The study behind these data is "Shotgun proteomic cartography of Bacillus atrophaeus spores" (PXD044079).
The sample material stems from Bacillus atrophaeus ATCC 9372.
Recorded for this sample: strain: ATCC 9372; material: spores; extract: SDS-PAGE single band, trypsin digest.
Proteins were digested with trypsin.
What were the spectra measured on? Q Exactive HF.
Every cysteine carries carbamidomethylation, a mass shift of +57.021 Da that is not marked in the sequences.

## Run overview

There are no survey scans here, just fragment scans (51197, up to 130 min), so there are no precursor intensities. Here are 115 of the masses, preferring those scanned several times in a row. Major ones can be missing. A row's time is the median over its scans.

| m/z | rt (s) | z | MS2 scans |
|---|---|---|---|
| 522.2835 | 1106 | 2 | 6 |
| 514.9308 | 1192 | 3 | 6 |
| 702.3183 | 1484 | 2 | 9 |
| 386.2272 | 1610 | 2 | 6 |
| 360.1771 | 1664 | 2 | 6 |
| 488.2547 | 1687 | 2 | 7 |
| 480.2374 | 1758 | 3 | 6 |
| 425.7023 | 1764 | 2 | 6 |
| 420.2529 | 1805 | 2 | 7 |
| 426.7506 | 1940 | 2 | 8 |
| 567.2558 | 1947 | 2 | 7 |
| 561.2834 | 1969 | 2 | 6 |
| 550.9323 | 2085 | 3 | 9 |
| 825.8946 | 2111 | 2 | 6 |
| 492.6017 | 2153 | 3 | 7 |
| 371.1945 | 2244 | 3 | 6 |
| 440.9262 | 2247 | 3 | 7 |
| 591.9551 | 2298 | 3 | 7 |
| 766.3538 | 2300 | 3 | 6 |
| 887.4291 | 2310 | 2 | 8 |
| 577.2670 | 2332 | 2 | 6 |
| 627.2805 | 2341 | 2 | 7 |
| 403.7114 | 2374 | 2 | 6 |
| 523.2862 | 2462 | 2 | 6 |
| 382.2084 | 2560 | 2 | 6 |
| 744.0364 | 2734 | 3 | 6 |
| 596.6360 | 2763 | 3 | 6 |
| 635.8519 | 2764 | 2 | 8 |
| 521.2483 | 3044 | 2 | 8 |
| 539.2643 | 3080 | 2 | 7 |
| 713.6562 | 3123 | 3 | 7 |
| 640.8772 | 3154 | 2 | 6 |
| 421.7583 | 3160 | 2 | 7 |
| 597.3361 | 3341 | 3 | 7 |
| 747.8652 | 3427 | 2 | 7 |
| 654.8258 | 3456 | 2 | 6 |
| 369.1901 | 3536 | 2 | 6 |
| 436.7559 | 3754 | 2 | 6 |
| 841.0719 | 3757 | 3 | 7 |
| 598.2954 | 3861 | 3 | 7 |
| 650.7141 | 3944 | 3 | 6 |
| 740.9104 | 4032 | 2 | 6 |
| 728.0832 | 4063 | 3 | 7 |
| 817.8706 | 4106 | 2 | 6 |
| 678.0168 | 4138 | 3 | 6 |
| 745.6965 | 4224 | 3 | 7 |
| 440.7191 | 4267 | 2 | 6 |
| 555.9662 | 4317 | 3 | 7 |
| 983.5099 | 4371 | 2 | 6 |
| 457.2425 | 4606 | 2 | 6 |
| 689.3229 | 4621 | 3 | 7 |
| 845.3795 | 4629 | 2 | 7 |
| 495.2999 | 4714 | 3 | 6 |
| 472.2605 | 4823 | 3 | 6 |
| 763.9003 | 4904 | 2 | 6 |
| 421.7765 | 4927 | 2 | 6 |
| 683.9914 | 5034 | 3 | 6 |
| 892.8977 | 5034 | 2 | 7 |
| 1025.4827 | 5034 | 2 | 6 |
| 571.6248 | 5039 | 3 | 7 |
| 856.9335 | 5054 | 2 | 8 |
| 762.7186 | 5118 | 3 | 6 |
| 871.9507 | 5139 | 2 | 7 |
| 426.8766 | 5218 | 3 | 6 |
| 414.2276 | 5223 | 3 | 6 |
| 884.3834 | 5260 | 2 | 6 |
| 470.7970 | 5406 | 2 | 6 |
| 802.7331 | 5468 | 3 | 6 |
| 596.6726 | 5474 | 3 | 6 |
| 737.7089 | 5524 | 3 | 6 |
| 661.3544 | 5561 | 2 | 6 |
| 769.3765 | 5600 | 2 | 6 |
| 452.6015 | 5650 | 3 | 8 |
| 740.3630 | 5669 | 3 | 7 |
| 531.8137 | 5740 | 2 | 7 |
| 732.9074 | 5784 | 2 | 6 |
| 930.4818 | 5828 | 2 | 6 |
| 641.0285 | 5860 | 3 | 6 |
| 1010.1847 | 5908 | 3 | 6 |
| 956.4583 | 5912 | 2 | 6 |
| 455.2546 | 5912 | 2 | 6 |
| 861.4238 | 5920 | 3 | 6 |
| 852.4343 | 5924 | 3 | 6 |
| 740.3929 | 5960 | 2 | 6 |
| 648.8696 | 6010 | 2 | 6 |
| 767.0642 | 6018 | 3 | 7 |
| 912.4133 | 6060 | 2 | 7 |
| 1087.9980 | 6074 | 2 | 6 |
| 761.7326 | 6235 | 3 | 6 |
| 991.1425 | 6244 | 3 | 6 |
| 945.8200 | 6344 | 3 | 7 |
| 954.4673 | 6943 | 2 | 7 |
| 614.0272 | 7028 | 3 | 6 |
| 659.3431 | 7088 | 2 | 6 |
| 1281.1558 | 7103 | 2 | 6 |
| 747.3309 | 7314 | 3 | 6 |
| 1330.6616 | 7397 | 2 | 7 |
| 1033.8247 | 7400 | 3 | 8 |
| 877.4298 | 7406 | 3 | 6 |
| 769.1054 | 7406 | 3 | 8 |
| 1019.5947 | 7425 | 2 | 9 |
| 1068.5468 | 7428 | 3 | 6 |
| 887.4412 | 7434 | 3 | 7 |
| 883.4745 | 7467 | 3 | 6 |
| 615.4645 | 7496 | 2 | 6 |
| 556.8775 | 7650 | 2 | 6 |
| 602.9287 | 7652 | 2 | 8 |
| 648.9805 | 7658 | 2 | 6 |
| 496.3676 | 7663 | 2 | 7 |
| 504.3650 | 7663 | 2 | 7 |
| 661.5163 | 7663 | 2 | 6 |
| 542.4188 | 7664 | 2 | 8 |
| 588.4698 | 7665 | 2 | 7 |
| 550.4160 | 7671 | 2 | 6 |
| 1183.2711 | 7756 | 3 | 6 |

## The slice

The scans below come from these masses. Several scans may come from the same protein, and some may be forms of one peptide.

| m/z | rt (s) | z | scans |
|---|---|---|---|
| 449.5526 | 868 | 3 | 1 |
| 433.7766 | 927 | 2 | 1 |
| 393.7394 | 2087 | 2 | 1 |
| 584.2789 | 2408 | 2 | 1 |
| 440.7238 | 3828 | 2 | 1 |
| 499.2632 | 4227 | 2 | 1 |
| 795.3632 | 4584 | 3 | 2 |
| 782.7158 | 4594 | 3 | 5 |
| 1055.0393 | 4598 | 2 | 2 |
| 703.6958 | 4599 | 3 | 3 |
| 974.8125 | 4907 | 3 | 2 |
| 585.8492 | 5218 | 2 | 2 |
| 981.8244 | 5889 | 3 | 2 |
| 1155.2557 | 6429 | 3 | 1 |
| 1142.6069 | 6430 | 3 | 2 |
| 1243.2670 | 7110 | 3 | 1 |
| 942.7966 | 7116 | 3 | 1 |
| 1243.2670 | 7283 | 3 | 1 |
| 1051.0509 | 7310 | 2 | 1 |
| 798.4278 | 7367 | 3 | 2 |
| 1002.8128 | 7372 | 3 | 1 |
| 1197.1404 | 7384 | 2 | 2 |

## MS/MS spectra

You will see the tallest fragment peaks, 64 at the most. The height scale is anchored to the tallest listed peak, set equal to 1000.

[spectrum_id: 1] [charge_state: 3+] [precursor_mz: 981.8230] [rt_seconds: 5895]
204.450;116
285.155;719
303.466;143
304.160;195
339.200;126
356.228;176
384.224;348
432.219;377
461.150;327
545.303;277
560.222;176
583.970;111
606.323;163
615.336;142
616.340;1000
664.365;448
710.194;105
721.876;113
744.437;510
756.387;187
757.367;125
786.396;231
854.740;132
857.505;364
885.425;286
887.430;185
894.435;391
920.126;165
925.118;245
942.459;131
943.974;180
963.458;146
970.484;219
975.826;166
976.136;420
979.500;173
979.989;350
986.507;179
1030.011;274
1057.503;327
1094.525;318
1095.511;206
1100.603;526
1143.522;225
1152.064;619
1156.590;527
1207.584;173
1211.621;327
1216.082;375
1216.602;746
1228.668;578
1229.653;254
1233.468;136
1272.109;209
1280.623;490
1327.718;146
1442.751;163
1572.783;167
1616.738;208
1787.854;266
Identified fragments:
304.160 → y2
432.219 → y3
545.303 → y4
616.340 → y5
744.437 → y6
857.505 → y7
1100.603 → y9
1228.668 → y10
1327.718 → y11
664.365 → y11++
1442.751 → y12
721.876 → y12++
786.396 → y13++
1787.854 → y15
894.435 → y15++
943.974 → y16++
979.500 → y17++
1030.011 → y18++
1094.525 → y19++
1152.064 → y20++
1216.082 → y21++
1280.623 → y22++
925.118 → y24+++
285.155 → b3
384.224 → b4
756.387 → b7
885.425 → b8
1057.503 → b10
1156.590 → b11
1616.738 → b15
1211.621 → y10-NH3
606.323 → y10-NH3++
970.484 → y17-H2O++
1143.522 → y20-NH3++
1207.584 → y21-NH3++
1272.109 → y22-NH3++
356.228 → a4
975.826 → precursor-H2O+++
976.136 → precursor-NH3+++
461.150 → internal TDED
Best hit: GLNVEKDETAVTDEDVQNELKALQER
Confidence in the match: 0.99

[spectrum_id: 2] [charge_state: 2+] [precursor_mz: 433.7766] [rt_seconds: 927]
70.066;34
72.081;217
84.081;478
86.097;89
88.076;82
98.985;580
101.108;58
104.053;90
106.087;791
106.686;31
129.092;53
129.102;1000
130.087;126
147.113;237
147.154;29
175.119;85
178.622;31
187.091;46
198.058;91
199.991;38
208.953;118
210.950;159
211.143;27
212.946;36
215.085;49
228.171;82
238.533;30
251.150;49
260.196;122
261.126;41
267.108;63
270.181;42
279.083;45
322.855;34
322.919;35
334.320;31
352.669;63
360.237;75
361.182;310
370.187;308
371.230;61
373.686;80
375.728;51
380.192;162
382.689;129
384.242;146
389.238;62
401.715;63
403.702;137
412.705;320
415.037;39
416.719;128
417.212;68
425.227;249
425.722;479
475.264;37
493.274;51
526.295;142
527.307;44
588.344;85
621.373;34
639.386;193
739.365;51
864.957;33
Identified fragments:
147.113 → y1
260.196 → y2
389.238 → y3
526.295 → y4
639.386 → y5
384.242 → y6++
228.171 → b2
129.102 → y1-H2O
130.087 → y1-NH3
371.230 → y3-H2O
621.373 → y5-H2O
375.728 → y6-NH3++
211.143 → b2-NH3
72.081 → imm. V
84.081 → imm. K-NH3
86.097 → imm. L/I
101.108 → imm. K
Best hit: VKIHEIK
Confidence in the match: 0.99

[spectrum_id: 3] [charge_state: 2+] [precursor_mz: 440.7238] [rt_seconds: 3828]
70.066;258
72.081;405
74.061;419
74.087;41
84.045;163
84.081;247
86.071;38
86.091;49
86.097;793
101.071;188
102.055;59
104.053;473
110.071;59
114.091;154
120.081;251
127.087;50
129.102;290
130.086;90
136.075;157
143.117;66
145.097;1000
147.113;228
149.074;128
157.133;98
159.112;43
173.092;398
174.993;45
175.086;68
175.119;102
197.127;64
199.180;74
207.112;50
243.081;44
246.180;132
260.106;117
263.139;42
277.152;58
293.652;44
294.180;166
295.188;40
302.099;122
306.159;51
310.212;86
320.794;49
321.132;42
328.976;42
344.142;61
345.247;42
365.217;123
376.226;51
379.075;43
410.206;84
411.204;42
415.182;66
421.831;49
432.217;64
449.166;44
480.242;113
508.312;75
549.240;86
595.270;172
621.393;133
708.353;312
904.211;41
Identified fragments:
147.113 → y1
294.180 → y2
365.217 → y3
480.242 → y4
595.270 → y5
708.353 → y6
173.092 → b2
129.102 → y1-H2O
130.086 → y1-NH3
277.152 → y2-NH3
74.061 → a1
145.097 → a2
302.099 → internal DDA
344.142 → internal LDD
415.182 → internal ALDD
449.166 → internal DDAF
84.081 → imm. K-NH3
86.097 → imm. L/I
120.081 → imm. F
Best hit: TALDDAFK
Confidence in the match: 0.99

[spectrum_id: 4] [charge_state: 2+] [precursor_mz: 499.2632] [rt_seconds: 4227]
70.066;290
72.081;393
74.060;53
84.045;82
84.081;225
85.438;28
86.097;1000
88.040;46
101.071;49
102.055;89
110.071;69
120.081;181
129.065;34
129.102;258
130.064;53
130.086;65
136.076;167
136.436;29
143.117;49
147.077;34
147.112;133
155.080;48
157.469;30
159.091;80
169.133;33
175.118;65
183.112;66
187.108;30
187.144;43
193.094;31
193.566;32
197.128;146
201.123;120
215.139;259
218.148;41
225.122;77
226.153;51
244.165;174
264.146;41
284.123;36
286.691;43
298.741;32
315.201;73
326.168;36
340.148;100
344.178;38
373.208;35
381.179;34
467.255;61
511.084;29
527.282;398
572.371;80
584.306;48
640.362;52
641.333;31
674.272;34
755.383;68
Identified fragments:
147.112 → y1
244.165 → y2
315.201 → y3
527.282 → y5
264.146 → y5++
640.362 → y6
755.383 → y7
129.102 → y1-H2O
130.086 → y1-NH3
226.153 → y2-H2O
225.122 → b2-H2O
340.148 → b3-H2O
102.055 → a1
215.139 → a2
284.123 → internal PDA
326.168 → internal DLP
70.066 → imm. P
84.045 → imm. E-H2O
84.081 → imm. K-NH3
86.097 → imm. L/I
88.040 → imm. D
Best hit: ELDLPDAPK
Confidence in the match: 0.99

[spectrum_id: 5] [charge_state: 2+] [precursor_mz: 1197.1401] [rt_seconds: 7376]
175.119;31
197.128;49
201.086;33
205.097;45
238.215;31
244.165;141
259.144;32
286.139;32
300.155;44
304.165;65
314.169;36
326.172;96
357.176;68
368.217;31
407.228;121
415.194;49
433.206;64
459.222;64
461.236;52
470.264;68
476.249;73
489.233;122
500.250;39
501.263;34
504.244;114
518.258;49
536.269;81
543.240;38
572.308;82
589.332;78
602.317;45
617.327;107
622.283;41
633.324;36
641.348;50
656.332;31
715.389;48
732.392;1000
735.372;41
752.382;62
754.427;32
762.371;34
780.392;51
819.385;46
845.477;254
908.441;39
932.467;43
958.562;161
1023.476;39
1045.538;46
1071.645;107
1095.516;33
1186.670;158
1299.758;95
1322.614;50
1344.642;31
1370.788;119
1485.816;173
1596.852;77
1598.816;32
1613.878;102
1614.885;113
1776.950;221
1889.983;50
Identified fragments:
244.165 → y2
407.228 → y3
536.269 → y4
732.392 → y6
845.477 → y7
958.562 → y8
1071.645 → y9
1186.670 → y10
1299.758 → y11
1370.788 → y12
1485.816 → y13
1613.878 → y14
1776.950 → y15
205.097 → b2
304.165 → b3
433.206 → b4
504.244 → b5
617.327 → b6
780.392 → b7
908.441 → b8
1023.476 → b9
1322.614 → b12
518.258 → y4-H2O
1596.852 → y14-NH3
415.194 → b4-H2O
476.249 → a5
589.332 → a6
197.128 → internal PV
201.086 → internal EA
286.139 → internal GVE
300.155 → internal VEA
314.169 → internal EAL
326.172 → internal PVE
357.176 → internal GVEA
489.233 → internal PVEY
1614.885 → y14 13C
Best hit: FGVEALYQDALDILLPVEYPK
Confidence in the match: 0.99

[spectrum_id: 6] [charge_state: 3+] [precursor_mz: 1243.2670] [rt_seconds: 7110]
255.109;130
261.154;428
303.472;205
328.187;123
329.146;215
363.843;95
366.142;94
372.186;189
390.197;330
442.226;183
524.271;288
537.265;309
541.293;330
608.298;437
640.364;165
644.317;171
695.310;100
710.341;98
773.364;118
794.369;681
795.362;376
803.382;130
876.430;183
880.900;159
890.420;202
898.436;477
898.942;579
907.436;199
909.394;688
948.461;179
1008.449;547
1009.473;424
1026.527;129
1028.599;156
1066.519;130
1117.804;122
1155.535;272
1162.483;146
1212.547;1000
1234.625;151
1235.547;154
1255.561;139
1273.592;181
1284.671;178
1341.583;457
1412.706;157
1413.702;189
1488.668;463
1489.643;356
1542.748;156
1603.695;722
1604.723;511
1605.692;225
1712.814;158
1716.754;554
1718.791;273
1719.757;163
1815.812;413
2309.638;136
Identified fragments:
261.154 → y3
390.197 → y4
537.265 → y5
608.298 → y6
794.369 → y8
909.394 → y9
1008.449 → y10
1155.535 → y11
1212.547 → y12
1341.583 → y13
1488.668 → y14
1603.695 → y15
1716.754 → y16
1815.812 → y17
329.146 → b3
442.226 → b4
541.293 → b5
640.364 → b6
1026.527 → b9
1412.706 → b13
1712.814 → b16
907.436 → b17++
372.186 → y4-H2O
524.271 → b5-NH3
1066.519 → b10-NH3
898.436 → b17-H2O++
898.942 → b17-NH3++
948.461 → b18-NH3++
1413.702 → b13 13C
Best hit: QAELVVKEEGTVEEGNTVVLDFEGFVDGEAFEGGK
Confidence in the match: 0.99

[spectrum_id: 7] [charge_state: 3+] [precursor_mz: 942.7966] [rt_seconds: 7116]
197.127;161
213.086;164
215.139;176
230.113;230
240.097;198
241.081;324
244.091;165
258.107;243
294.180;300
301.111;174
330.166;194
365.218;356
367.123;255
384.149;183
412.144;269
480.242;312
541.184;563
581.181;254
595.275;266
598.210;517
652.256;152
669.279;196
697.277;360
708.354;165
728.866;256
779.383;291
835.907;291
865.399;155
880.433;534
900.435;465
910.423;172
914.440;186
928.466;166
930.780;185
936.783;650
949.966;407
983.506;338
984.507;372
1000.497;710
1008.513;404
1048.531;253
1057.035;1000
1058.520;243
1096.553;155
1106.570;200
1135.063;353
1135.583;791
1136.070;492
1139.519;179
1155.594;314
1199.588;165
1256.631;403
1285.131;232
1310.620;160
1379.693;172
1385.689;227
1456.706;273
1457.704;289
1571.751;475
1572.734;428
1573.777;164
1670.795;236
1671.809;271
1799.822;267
Relative to scan 3, this peptide measures about 1945.93 Da heavier. Shared peaks include scan 3's y2, y3, y4, y5 and y6.
Identified fragments:
294.180 → y2
365.218 → y3
480.242 → y4
595.275 → y5
708.354 → y6
779.383 → y7
880.433 → y8
1008.513 → y9
1155.594 → y10
1256.631 → y11
1385.689 → y12
1456.706 → y13
728.866 → y13++
1571.751 → y14
1670.795 → y15
835.907 → y15++
900.435 → y16++
949.966 → y17++
1000.497 → y18++
1057.035 → y19++
1106.570 → y20++
1135.063 → y21++
1199.588 → y22++
1285.131 → y24++
258.107 → b2
1048.531 → y19-NH3++
240.097 → b2-H2O
241.081 → b2-NH3
412.144 → b4-NH3
541.184 → b5-NH3
598.210 → b6-NH3
697.277 → b7-NH3
910.423 → b9-H2O
1139.519 → b11-NH3
230.113 → a2
936.783 → precursor-H2O+++
197.127 → internal LT-H2O
215.139 → internal LT
244.091 → internal NE
301.111 → internal EGN
330.166 → internal TVE
1457.704 → y13 13C
1671.809 → y15 13C
Best hit: QEGNEGVLTVEVDAETFKTALDDAFK
Confidence in the match: 0.99

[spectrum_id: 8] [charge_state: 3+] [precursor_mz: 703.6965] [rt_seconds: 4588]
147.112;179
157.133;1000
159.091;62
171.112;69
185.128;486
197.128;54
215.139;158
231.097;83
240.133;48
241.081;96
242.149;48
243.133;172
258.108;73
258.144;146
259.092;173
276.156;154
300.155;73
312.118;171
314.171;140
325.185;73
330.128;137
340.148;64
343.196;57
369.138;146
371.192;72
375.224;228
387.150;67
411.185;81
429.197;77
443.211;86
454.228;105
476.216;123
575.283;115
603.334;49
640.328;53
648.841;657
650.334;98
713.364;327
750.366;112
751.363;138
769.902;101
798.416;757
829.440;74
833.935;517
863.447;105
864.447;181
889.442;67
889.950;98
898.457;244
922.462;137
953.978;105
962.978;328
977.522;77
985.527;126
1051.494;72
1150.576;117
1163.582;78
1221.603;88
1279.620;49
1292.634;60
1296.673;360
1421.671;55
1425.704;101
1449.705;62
Identified fragments:
147.112 → y1
276.156 → y2
375.224 → y3
603.334 → y5
985.527 → y8
1296.673 → y11
648.841 → y11++
713.364 → y12++
769.902 → y13++
798.416 → y14++
833.935 → y15++
898.457 → y16++
962.978 → y17++
185.128 → b2
314.171 → b3
443.211 → b4
258.144 → y2-H2O
640.328 → y11-NH3++
889.950 → y16-NH3++
953.978 → y17-H2O++
157.133 → a2
171.112 → internal GI
197.128 → internal PV
215.139 → internal IE-CO
231.097 → internal EE-CO
241.081 → internal EE-H2O
242.149 → internal AGI
243.133 → internal IE
258.108 → internal EAG
259.092 → internal EE
300.155 → internal GIE
312.118 → internal EEA-H2O
330.128 → internal EEA
371.192 → internal EAGI
387.150 → internal EEAG
Best hit: AIEEAGIEPVDRPEIDVEK
Confidence in the match: 0.99

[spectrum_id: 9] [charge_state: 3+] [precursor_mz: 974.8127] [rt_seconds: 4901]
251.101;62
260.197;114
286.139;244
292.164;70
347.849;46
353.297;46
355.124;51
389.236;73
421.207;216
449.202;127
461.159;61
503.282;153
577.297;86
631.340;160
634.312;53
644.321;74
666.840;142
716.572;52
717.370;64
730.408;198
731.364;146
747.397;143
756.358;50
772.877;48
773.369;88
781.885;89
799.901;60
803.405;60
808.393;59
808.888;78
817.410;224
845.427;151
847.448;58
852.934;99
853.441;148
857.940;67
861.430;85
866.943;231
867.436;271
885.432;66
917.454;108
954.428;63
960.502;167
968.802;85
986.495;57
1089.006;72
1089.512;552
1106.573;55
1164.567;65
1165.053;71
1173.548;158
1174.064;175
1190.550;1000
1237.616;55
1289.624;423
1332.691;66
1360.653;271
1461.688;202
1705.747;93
Identified fragments:
260.197 → y2
389.236 → y3
503.282 → y4
631.340 → y5
730.408 → y6
845.427 → y7
1089.512 → y9
1190.550 → y10
1289.624 → y11
1360.653 → y12
1461.688 → y13
1705.747 → y15
1173.548 → y21++
1237.616 → y22++
286.139 → b3
449.202 → b4
577.297 → b5
634.312 → b6
747.397 → b7
861.430 → b8
960.502 → b9
1332.691 → b12
666.840 → b12++
731.364 → b13++
781.885 → b14++
817.410 → b15++
866.943 → b16++
917.454 → b17++
1164.567 → y21-H2O++
1165.053 → y21-NH3++
772.877 → b14-H2O++
773.369 → b14-NH3++
808.393 → b15-H2O++
808.888 → b15-NH3++
857.940 → b16-H2O++
421.207 → a4
968.802 → precursor-H2O+++
292.164 → internal YK
Best hit: LGDYKGLNVEKDETAVTDEDVQNELK
Confidence in the match: 0.99

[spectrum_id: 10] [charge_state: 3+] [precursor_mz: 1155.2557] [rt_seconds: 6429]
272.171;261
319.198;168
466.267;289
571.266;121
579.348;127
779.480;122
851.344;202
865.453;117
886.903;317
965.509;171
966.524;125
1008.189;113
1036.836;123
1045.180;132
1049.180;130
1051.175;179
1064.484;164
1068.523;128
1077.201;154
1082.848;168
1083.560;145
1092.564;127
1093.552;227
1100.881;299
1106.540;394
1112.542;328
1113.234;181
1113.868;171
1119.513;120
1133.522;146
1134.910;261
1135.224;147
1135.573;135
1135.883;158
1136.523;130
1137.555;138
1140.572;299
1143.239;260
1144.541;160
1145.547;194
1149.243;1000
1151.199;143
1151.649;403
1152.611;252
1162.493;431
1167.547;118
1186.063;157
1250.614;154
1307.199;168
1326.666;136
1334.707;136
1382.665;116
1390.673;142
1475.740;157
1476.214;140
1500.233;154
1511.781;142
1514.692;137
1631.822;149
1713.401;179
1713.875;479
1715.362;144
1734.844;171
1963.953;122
Identified fragments:
319.198 → y3
466.267 → y4
579.348 → y5
779.480 → y7
1151.649 → y20++
1307.199 → y23++
1475.740 → y26++
571.266 → b6
851.344 → b8
1162.493 → b11
886.903 → b16++
1186.063 → b21++
1631.822 → y29-NH3++
1112.542 → b20-H2O++
1149.243 → precursor-H2O+++
Best hit: AIEEAGIEPVDRPEIDVEKIEKGESLIFTAK with a calcium ion in place of two protons (+37.947 Da) (unlocalised)
Confidence in the match: 0.40
Other contenders: another sequence or form, probability 0.60

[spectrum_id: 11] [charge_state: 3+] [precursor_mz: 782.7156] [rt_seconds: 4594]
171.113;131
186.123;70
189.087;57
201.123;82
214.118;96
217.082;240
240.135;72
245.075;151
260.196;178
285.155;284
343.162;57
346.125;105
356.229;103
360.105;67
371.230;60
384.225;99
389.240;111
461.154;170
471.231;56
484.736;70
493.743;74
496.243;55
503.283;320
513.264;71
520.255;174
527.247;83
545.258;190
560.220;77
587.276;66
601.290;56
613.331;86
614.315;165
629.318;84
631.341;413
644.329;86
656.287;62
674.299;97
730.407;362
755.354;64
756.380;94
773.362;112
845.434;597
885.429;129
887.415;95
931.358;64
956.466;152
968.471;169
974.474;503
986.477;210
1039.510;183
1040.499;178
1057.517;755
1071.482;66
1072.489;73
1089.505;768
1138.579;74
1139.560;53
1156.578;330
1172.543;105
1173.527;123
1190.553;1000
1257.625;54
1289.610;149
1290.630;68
Against scan 9, this peptide measures about 576.29 Da lighter. Shared peaks include scan 9's y3, y4, y5, y6, y7, y9, y10 and y11. Moved by the same mass, divided by the ion's charge: that scan's b14++ to 493.743 (b9++ here), b17++ to 629.318 (b12++ here).
Identified fragments:
260.196 → y2
389.240 → y3
503.283 → y4
631.341 → y5
730.407 → y6
845.434 → y7
974.474 → y8
1089.505 → y9
545.258 → y9++
1190.553 → y10
1289.610 → y11
171.113 → b2
285.155 → b3
384.225 → b4
513.264 → b5
756.380 → b7
885.429 → b8
986.477 → b9
493.743 → b9++
1057.517 → b10
1156.578 → b11
1257.625 → b12
629.318 → b12++
371.230 → y3-H2O
613.331 → y5-H2O
614.315 → y5-NH3
956.466 → y8-H2O
1071.482 → y9-H2O
1072.489 → y9-NH3
1172.543 → y10-H2O
1173.527 → y10-NH3
496.243 → b5-NH3
968.471 → b9-H2O
484.736 → b9-H2O++
1039.510 → b10-H2O
1040.499 → b10-NH3
520.255 → b10-H2O++
1138.579 → b11-H2O
1139.560 → b11-NH3
356.229 → a4
186.123 → internal NV-CO
189.087 → internal TD-CO
201.123 → internal VT
214.118 → internal NV
217.082 → internal TD
245.075 → internal DE
343.162 → internal NVE
346.125 → internal DET
360.105 → internal DED
461.154 → internal TDED
Best hit: GLNVEKDETAVTDEDVQNELK
Confidence in the match: 0.99

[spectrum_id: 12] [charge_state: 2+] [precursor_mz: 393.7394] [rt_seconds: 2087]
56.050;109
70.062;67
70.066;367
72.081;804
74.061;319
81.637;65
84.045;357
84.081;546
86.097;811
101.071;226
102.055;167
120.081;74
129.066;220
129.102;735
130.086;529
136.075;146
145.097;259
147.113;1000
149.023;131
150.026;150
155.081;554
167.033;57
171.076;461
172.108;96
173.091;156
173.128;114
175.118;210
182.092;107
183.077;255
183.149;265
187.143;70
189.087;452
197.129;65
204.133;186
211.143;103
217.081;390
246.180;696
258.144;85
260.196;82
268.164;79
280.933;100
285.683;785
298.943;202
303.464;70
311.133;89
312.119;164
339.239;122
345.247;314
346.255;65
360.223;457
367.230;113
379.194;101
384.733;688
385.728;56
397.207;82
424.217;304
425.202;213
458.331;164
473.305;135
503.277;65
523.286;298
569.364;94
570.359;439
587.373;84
Identified fragments:
147.113 → y1
246.180 → y2
345.247 → y3
458.331 → y4
587.373 → y5
129.102 → y1-H2O
130.086 → y1-NH3
569.364 → y5-H2O
182.092 → b2-H2O
183.077 → b2-NH3
311.133 → b3-H2O
312.119 → b3-NH3
424.217 → b4-H2O
425.202 → b4-NH3
523.286 → b5-H2O
101.071 → a1
172.108 → a2
384.733 → precursor-H2O++
72.081 → imm. V
84.045 → imm. E-H2O
84.081 → imm. K-NH3
86.097 → imm. L/I
102.055 → imm. E
Best hit: QAELVVK
Confidence in the match: 0.99

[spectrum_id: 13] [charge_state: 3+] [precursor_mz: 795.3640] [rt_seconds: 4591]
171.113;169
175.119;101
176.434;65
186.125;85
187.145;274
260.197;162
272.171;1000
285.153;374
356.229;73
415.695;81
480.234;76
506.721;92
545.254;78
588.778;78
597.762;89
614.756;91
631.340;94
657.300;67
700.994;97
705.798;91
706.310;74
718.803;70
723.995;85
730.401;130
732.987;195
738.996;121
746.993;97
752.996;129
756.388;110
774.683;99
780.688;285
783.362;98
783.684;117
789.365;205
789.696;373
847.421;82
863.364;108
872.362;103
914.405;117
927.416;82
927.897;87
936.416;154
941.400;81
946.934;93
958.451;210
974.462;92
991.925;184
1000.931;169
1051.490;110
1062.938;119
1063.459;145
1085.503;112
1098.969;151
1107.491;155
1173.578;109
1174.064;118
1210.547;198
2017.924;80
Against scan 11, this peptide measures about 37.95 Da heavier. Shared peaks include that scan's b2, b3, b7, y2, y5, y6, y8 and y9++.
Identified fragments:
260.197 → y2
631.340 → y5
730.401 → y6
974.462 → y8
545.254 → y9++
872.362 → y15++
936.416 → y16++
1000.931 → y17++
1107.491 → y19++
171.113 → b2
285.153 → b3
756.388 → b7
597.762 → b11++
705.798 → b13++
941.400 → b17++
1062.938 → b19++
863.364 → y15-H2O++
927.416 → y16-H2O++
927.897 → y16-NH3++
991.925 → y17-H2O++
1098.969 → y19-NH3++
789.365 → precursor-H2O+++
789.696 → precursor-NH3+++
Best hit: GLNVEKDETAVTDEDVQNELK with a calcium ion in place of two protons (+37.947 Da) (unlocalised)
Confidence in the match: 0.90

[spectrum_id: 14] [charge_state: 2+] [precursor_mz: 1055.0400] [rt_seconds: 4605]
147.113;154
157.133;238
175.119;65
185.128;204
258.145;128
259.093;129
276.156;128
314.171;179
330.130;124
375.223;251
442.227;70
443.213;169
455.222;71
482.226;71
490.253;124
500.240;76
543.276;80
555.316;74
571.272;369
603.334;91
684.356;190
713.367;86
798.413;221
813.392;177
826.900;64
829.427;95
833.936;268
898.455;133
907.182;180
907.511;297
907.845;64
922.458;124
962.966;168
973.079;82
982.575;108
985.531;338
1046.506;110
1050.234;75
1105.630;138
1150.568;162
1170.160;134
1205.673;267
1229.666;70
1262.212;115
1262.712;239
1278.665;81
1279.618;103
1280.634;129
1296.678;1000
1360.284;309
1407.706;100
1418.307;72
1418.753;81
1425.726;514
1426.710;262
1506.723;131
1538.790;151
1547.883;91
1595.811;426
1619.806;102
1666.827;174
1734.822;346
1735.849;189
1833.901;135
Same neutral mass as scan 8, in a different charge state and at about the same time. Recurring here: scan 8's y5, y8, y11, y12++, y14++, y15++, y16++ and y17++.
Identified fragments:
147.113 → y1
276.156 → y2
375.223 → y3
490.253 → y4
603.334 → y5
829.427 → y7
985.531 → y8
1296.678 → y11
1425.726 → y12
713.367 → y12++
1538.790 → y13
1595.811 → y14
798.413 → y14++
833.936 → y15++
898.455 → y16++
962.966 → y17++
185.128 → b2
314.171 → b3
443.213 → b4
571.272 → b6
684.356 → b7
813.392 → b8
1280.634 → b12
1506.723 → b14
1619.806 → b15
1734.822 → b16
1833.901 → b17
258.145 → y2-H2O
1278.665 → y11-H2O
1407.706 → y12-H2O
157.133 → a2
543.276 → a6
1046.506 → precursor-NH3++
259.093 → internal EE
330.130 → internal EEA
Best hit: AIEEAGIEPVDRPEIDVEK
Confidence in the match: 0.99

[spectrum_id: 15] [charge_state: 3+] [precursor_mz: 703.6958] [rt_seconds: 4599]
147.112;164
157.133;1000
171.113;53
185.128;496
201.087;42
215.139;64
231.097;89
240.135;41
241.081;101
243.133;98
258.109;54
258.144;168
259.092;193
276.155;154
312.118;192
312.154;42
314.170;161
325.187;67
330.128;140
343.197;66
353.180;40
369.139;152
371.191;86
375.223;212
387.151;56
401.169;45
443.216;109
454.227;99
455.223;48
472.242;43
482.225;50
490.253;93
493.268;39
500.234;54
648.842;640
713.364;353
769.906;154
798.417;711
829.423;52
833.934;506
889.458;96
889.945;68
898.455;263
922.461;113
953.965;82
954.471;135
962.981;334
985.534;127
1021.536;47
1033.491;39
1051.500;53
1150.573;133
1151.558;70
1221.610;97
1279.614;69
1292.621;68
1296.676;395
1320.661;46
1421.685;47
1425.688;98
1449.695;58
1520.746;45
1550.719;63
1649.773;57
Same neutral mass as scan 14, at another charge and at about the same time. Shared peaks include scan 14's y7, y8, y11, y12++, y14++, y15++, y16++ and y17++.
Identified fragments:
147.112 → y1
276.155 → y2
375.223 → y3
490.253 → y4
829.423 → y7
985.534 → y8
493.268 → y8++
1296.676 → y11
648.842 → y11++
713.364 → y12++
769.906 → y13++
798.417 → y14++
833.934 → y15++
898.455 → y16++
962.981 → y17++
185.128 → b2
314.170 → b3
443.216 → b4
258.144 → y2-H2O
472.242 → y4-H2O
889.458 → y16-H2O++
889.945 → y16-NH3++
953.965 → y17-H2O++
954.471 → y17-NH3++
157.133 → a2
171.113 → internal GI
201.087 → internal EA
215.139 → internal IE-CO
231.097 → internal EE-CO
241.081 → internal EE-H2O
243.133 → internal IE
258.109 → internal EAG
259.092 → internal EE
312.118 → internal EEA-H2O
312.154 → internal PVD
330.128 → internal EEA
371.191 → internal EAGI
387.151 → internal EEAG
Best hit: AIEEAGIEPVDRPEIDVEK
Confidence in the match: 0.99

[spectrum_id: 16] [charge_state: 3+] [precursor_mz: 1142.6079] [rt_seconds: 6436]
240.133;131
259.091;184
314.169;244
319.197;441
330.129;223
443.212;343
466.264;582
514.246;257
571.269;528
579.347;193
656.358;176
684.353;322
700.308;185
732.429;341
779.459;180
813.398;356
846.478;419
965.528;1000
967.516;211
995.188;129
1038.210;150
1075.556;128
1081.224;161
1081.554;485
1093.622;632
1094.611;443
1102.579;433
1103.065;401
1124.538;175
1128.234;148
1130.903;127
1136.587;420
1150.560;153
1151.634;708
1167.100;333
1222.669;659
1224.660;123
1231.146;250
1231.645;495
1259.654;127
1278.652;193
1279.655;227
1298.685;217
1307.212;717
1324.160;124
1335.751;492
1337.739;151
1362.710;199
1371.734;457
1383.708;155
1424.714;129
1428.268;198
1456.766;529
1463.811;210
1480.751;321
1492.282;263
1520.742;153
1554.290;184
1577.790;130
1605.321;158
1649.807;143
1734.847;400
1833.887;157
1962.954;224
Relative to scan 8, this peptide measures about 1316.73 Da heavier. Recurring here: scan 8's b3 and b4. Moved by the same mass, divided by the ion's charge: scan 8's y11++ to 1307.212 (y23++ here), y12++ to 1371.734 (y24++ here), y13++ to 1428.268 (y25++ here), y14++ to 1456.766 (y26++ here), y15++ to 1492.282 (y27++ here).
Identified fragments:
319.197 → y3
466.264 → y4
579.347 → y5
779.459 → y7
965.528 → y9
1093.622 → y10
1222.669 → y11
1335.751 → y12
732.429 → y13++
846.478 → y15++
1151.634 → y20++
1307.212 → y23++
1371.734 → y24++
1428.268 → y25++
1456.766 → y26++
1492.282 → y27++
1038.210 → y28+++
1081.224 → y29+++
314.169 → b3
443.212 → b4
514.246 → b5
571.269 → b6
684.353 → b7
813.398 → b8
1124.538 → b11
1734.847 → b16
1833.887 → b17
1962.954 → b18
1102.579 → b20++
1167.100 → b21++
1231.146 → b22++
1259.654 → b23++
1324.160 → b24++
1480.751 → b27++
1554.290 → b28++
1298.685 → y23-NH3++
1362.710 → y24-H2O++
656.358 → a7
1136.587 → precursor-H2O+++
259.091 → internal EE
330.129 → internal EEA
1081.554 → y29+++ 13C
1231.645 → b22++ 13C
Best hit: AIEEAGIEPVDRPEIDVEKIEKGESLIFTAK
Confidence in the match: 0.99

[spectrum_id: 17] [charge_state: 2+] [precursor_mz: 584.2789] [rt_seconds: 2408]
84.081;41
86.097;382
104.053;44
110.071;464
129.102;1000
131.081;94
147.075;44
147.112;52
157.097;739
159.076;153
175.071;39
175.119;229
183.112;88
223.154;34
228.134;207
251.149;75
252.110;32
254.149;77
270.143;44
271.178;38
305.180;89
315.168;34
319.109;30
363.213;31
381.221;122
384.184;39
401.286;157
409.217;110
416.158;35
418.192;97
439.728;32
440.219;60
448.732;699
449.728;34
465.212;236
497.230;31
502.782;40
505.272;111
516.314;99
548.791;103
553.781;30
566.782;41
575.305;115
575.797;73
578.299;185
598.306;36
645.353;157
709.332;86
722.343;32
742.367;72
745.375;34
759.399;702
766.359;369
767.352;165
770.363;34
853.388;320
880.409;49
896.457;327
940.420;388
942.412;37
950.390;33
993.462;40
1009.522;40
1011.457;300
Identified fragments:
147.112 → y1
305.180 → y3
465.212 → y4
578.299 → y5
709.332 → y6
766.359 → y7
853.388 → y8
940.420 → y9
1011.457 → y10
157.097 → b2
228.134 → b3
315.168 → b4
418.192 → y8-H2O++
497.230 → y10-H2O++
384.184 → b5-H2O
129.102 → a2
131.081 → internal AS-CO
147.075 → internal SS-CO
159.076 → internal AS
175.071 → internal SS
319.109 → internal CSA
84.081 → imm. K-NH3
86.097 → imm. L/I
104.053 → imm. M
Best hit: GVASSGMICSAK
Confidence in the match: 0.99

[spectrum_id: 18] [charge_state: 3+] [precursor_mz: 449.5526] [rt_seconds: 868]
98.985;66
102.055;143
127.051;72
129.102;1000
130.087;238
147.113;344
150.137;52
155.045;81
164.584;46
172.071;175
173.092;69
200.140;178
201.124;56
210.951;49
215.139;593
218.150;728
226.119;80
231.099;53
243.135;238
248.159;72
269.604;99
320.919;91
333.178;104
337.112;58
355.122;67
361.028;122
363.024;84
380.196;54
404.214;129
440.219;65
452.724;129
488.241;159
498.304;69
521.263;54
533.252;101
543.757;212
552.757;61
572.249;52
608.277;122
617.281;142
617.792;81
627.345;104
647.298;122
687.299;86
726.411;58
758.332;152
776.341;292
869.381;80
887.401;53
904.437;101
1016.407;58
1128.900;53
Identified fragments:
147.113 → y1
218.150 → y2
333.178 → y3
404.214 → y4
533.252 → y5
647.298 → y6
776.341 → y7
904.437 → y8
452.724 → y8++
488.241 → y9++
552.757 → y10++
617.281 → y11++
243.135 → b2
129.102 → y1-H2O
130.087 → y1-NH3
200.140 → y2-H2O
201.124 → y2-NH3
758.332 → y7-H2O
887.401 → y8-NH3
543.757 → y10-H2O++
608.277 → y11-H2O++
215.139 → a2
102.055 → imm. E
Best hit: LEEAKENEADAK
Confidence in the match: 0.99

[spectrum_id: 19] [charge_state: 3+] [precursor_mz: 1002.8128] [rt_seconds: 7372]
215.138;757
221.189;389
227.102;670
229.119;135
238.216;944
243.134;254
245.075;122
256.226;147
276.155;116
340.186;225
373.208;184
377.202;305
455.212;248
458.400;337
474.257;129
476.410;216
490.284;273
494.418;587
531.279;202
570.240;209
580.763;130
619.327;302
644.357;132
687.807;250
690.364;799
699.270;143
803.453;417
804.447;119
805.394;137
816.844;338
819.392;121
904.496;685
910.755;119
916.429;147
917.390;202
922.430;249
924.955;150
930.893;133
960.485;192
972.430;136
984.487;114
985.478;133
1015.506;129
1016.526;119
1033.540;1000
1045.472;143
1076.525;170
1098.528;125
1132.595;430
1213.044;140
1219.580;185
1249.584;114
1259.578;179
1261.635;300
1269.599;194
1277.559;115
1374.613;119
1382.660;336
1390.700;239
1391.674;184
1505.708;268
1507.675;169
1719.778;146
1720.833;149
Identified fragments:
276.155 → y2
377.202 → y3
490.284 → y4
619.327 → y5
690.364 → y6
803.453 → y7
904.496 → y8
1033.540 → y9
1132.595 → y10
1261.635 → y11
1390.700 → y12
1505.708 → y13
1213.044 → y21++
1269.599 → y22++
1382.660 → y24++
243.134 → b2
340.186 → b3
1016.526 → y9-NH3
215.138 → a2
227.102 → internal PE
229.119 → internal LD
245.075 → internal DE
455.212 → internal PELD
570.240 → internal PELDD
Best hit: ELPELDDEFAKDVDEEVETLAELTEK
Confidence in the match: 0.99

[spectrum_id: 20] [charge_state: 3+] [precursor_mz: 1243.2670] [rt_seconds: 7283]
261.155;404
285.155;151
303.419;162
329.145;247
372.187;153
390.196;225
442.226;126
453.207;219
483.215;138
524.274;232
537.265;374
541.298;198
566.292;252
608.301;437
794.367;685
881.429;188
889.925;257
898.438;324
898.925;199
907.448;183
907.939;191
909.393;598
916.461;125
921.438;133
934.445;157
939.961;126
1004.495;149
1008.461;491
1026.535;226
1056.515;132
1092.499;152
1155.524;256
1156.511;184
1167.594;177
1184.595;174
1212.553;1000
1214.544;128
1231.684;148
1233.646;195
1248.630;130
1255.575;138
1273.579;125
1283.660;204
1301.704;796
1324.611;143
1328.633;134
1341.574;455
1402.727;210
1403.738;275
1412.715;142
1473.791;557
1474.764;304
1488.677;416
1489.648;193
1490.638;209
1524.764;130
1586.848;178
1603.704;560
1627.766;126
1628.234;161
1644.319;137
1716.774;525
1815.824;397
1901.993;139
Same precursor as scan 6, but 3 min later. The peaks in common include scan 6's y10, y11, y12, y13, y14, y15, y16 and y17.
Identified fragments:
261.155 → y3
390.196 → y4
537.265 → y5
608.301 → y6
794.367 → y8
909.393 → y9
1008.461 → y10
1155.524 → y11
1212.553 → y12
1341.574 → y13
1488.677 → y14
1603.704 → y15
1716.774 → y16
1815.824 → y17
329.145 → b3
442.226 → b4
541.298 → b5
1026.535 → b9
1184.595 → b11
1283.660 → b12
1412.715 → b13
907.448 → b17++
372.187 → y4-H2O
1056.515 → y20-H2O++
1214.544 → y23-NH3++
524.274 → b5-NH3
1167.594 → b11-NH3
1524.764 → b14-NH3
898.438 → b17-H2O++
898.925 → b17-NH3++
Best hit: QAELVVKEEGTVEEGNTVVLDFEGFVDGEAFEGGK
Confidence in the match: 0.99

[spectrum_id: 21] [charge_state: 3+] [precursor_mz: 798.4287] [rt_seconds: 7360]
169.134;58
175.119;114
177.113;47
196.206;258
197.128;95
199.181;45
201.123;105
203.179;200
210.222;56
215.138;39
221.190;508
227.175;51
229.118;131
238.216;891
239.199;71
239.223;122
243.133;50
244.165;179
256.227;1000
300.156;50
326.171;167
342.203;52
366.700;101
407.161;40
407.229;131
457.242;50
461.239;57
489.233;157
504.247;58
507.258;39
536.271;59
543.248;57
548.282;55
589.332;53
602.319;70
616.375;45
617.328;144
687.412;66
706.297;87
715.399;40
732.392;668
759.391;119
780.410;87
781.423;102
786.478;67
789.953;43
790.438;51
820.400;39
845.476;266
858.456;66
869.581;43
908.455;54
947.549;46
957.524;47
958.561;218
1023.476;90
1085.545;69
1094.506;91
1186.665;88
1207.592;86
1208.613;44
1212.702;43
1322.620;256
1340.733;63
The same neutral mass as scan 5, in a different charge state and at about the same time. Recurring here: that scan's b12, y2, y3, y4, y6, y7, y8 and y10.
Identified fragments:
244.165 → y2
407.229 → y3
536.271 → y4
732.392 → y6
366.700 → y6++
845.476 → y7
958.561 → y8
1186.665 → y10
504.247 → b5
617.328 → b6
908.455 → b8
1023.476 → b9
1094.506 → b10
1207.592 → b11
1322.620 → b12
589.332 → a6
300.156 → internal VEA
326.171 → internal PVE
342.203 → internal LDI
489.233 → internal PVEY
Best hit: FGVEALYQDALDILLPVEYPK
Confidence in the match: 0.99

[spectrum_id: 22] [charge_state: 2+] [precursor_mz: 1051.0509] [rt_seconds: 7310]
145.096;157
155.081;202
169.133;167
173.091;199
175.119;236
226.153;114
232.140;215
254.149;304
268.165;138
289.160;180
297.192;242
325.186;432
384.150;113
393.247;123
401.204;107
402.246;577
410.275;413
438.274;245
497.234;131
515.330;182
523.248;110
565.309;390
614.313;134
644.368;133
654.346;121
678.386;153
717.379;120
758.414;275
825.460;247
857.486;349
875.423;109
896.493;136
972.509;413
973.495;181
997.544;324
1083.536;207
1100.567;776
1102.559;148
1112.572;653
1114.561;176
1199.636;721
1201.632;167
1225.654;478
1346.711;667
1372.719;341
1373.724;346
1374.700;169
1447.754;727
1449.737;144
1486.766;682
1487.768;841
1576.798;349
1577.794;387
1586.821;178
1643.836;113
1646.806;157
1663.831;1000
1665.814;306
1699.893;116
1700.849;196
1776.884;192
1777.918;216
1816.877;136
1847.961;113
Identified fragments:
175.119 → y1
289.160 → y2
402.246 → y3
515.330 → y4
644.368 → y5
758.414 → y6
857.486 → y7
972.509 → y8
1100.567 → y9
1199.636 → y10
1346.711 → y11
1447.754 → y12
1576.798 → y13
1663.831 → y14
1847.961 → y16
155.081 → b2
254.149 → b3
325.186 → b4
438.274 → b5
654.346 → b7
1083.536 → y9-NH3
1646.806 → y14-NH3
1112.572 → b11-NH3
226.153 → a3
297.192 → a4
410.275 → a5
268.165 → internal PVA
1577.794 → y13 13C
Best hit: GPVALSETFVQDVNEILNR
Confidence in the match: 0.99
Another precursor seems to contribute: TALDGGVNFIDTAFIYGLGR, 2+, precursor 1050.54. Ions: b2 173.091, y2 232.140, b4 401.204, y5 565.309, b7 614.313, y7 825.460, b9 875.423, y8 896.493, y9 997.544, y11 1225.654, y12 1372.719, y13 1486.766

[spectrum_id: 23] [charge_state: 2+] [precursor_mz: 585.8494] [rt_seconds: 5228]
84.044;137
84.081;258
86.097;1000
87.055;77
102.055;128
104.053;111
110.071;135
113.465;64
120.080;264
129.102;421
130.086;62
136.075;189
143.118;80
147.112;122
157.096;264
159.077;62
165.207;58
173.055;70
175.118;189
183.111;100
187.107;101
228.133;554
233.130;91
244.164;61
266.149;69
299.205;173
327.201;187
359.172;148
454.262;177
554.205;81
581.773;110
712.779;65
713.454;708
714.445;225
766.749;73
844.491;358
Identified fragments:
147.112 → y1
713.454 → y7
844.491 → y8
157.096 → b2
228.133 → b3
327.201 → b4
130.086 → y1-NH3
129.102 → a2
299.205 → a4
359.172 → internal GAVM
454.262 → internal PSGLV
84.081 → imm. K-NH3
86.097 → imm. L/I
104.053 → imm. M
Best hit: VGAVMPSGLVIK
Confidence in the match: 0.90

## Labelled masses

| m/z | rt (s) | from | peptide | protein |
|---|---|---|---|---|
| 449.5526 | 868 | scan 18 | LEEAKENEADAK | tig |
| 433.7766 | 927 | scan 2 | VKIHEIK | tig |
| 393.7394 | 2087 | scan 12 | QAELVVK | tig |
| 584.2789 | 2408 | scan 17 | GVASSGMICSAK | tRNA-binding domain-containing protein (A0ABM5LZX0) |
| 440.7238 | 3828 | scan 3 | TALDDAFK | tig |
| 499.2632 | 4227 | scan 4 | ELDLPDAPK | tRNA-binding domain-containing protein (A0ABM5LZX0) |
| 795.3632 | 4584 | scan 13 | GLNVEKDETAVTDEDVQNELK + a calcium ion in place of two protons (+37.947 Da) (site open) | tig |
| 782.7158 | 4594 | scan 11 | GLNVEKDETAVTDEDVQNELK | tig |
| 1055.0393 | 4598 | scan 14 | AIEEAGIEPVDRPEIDVEK | tig |
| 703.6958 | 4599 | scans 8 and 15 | AIEEAGIEPVDRPEIDVEK | tig |
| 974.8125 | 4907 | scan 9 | LGDYKGLNVEKDETAVTDEDVQNELK | tig |
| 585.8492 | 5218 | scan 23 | VGAVMPSGLVIK | tRNA-binding domain-containing protein (A0ABM5LZX0) |
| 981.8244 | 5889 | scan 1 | GLNVEKDETAVTDEDVQNELKALQER | tig |
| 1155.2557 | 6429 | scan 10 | AIEEAGIEPVDRPEIDVEKIEKGESLIFTAK, carrying a calcium ion in place of two protons (+37.947 Da) at an undetermined site (only a guess) | tig, if the peptide is right |
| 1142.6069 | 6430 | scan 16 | AIEEAGIEPVDRPEIDVEKIEKGESLIFTAK | tig |
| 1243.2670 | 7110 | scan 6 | QAELVVKEEGTVEEGNTVVLDFEGFVDGEAFEGGK | tig |
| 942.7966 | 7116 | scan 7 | QEGNEGVLTVEVDAETFKTALDDAFK | tig |
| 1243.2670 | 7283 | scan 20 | QAELVVKEEGTVEEGNTVVLDFEGFVDGEAFEGGK | tig |
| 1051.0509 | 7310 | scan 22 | GPVALSETFVQDVNEILNR | tRNA-binding domain-containing protein (A0ABM5LZX0) |
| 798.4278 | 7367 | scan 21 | FGVEALYQDALDILLPVEYPK | tig |
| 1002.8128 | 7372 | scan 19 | ELPELDDEFAKDVDEEVETLAELTEK | tig |
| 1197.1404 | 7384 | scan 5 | FGVEALYQDALDILLPVEYPK | tig |

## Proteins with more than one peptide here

- Scans 1, 2, 3, 5, 6, 7, 8, 9, 11, 12, 13, 14, 15, 16, 18, 19, 20 and 21: 13 peptides of Trigger factor (tig, A0ABM5LZT8). These scans cover residues 8-33, 58-109, 118-183, 237-243, 246-271 and 276-287 of its 424 residues. Scan 10 may belong here too.
- Scans 4, 17, 22 and 23: 4 peptides of tRNA-binding domain-containing protein (BATR1942_12715, A0ABM5LZX0). These scans cover residues 63-81, 145-156 and 162-182 of its 201 residues.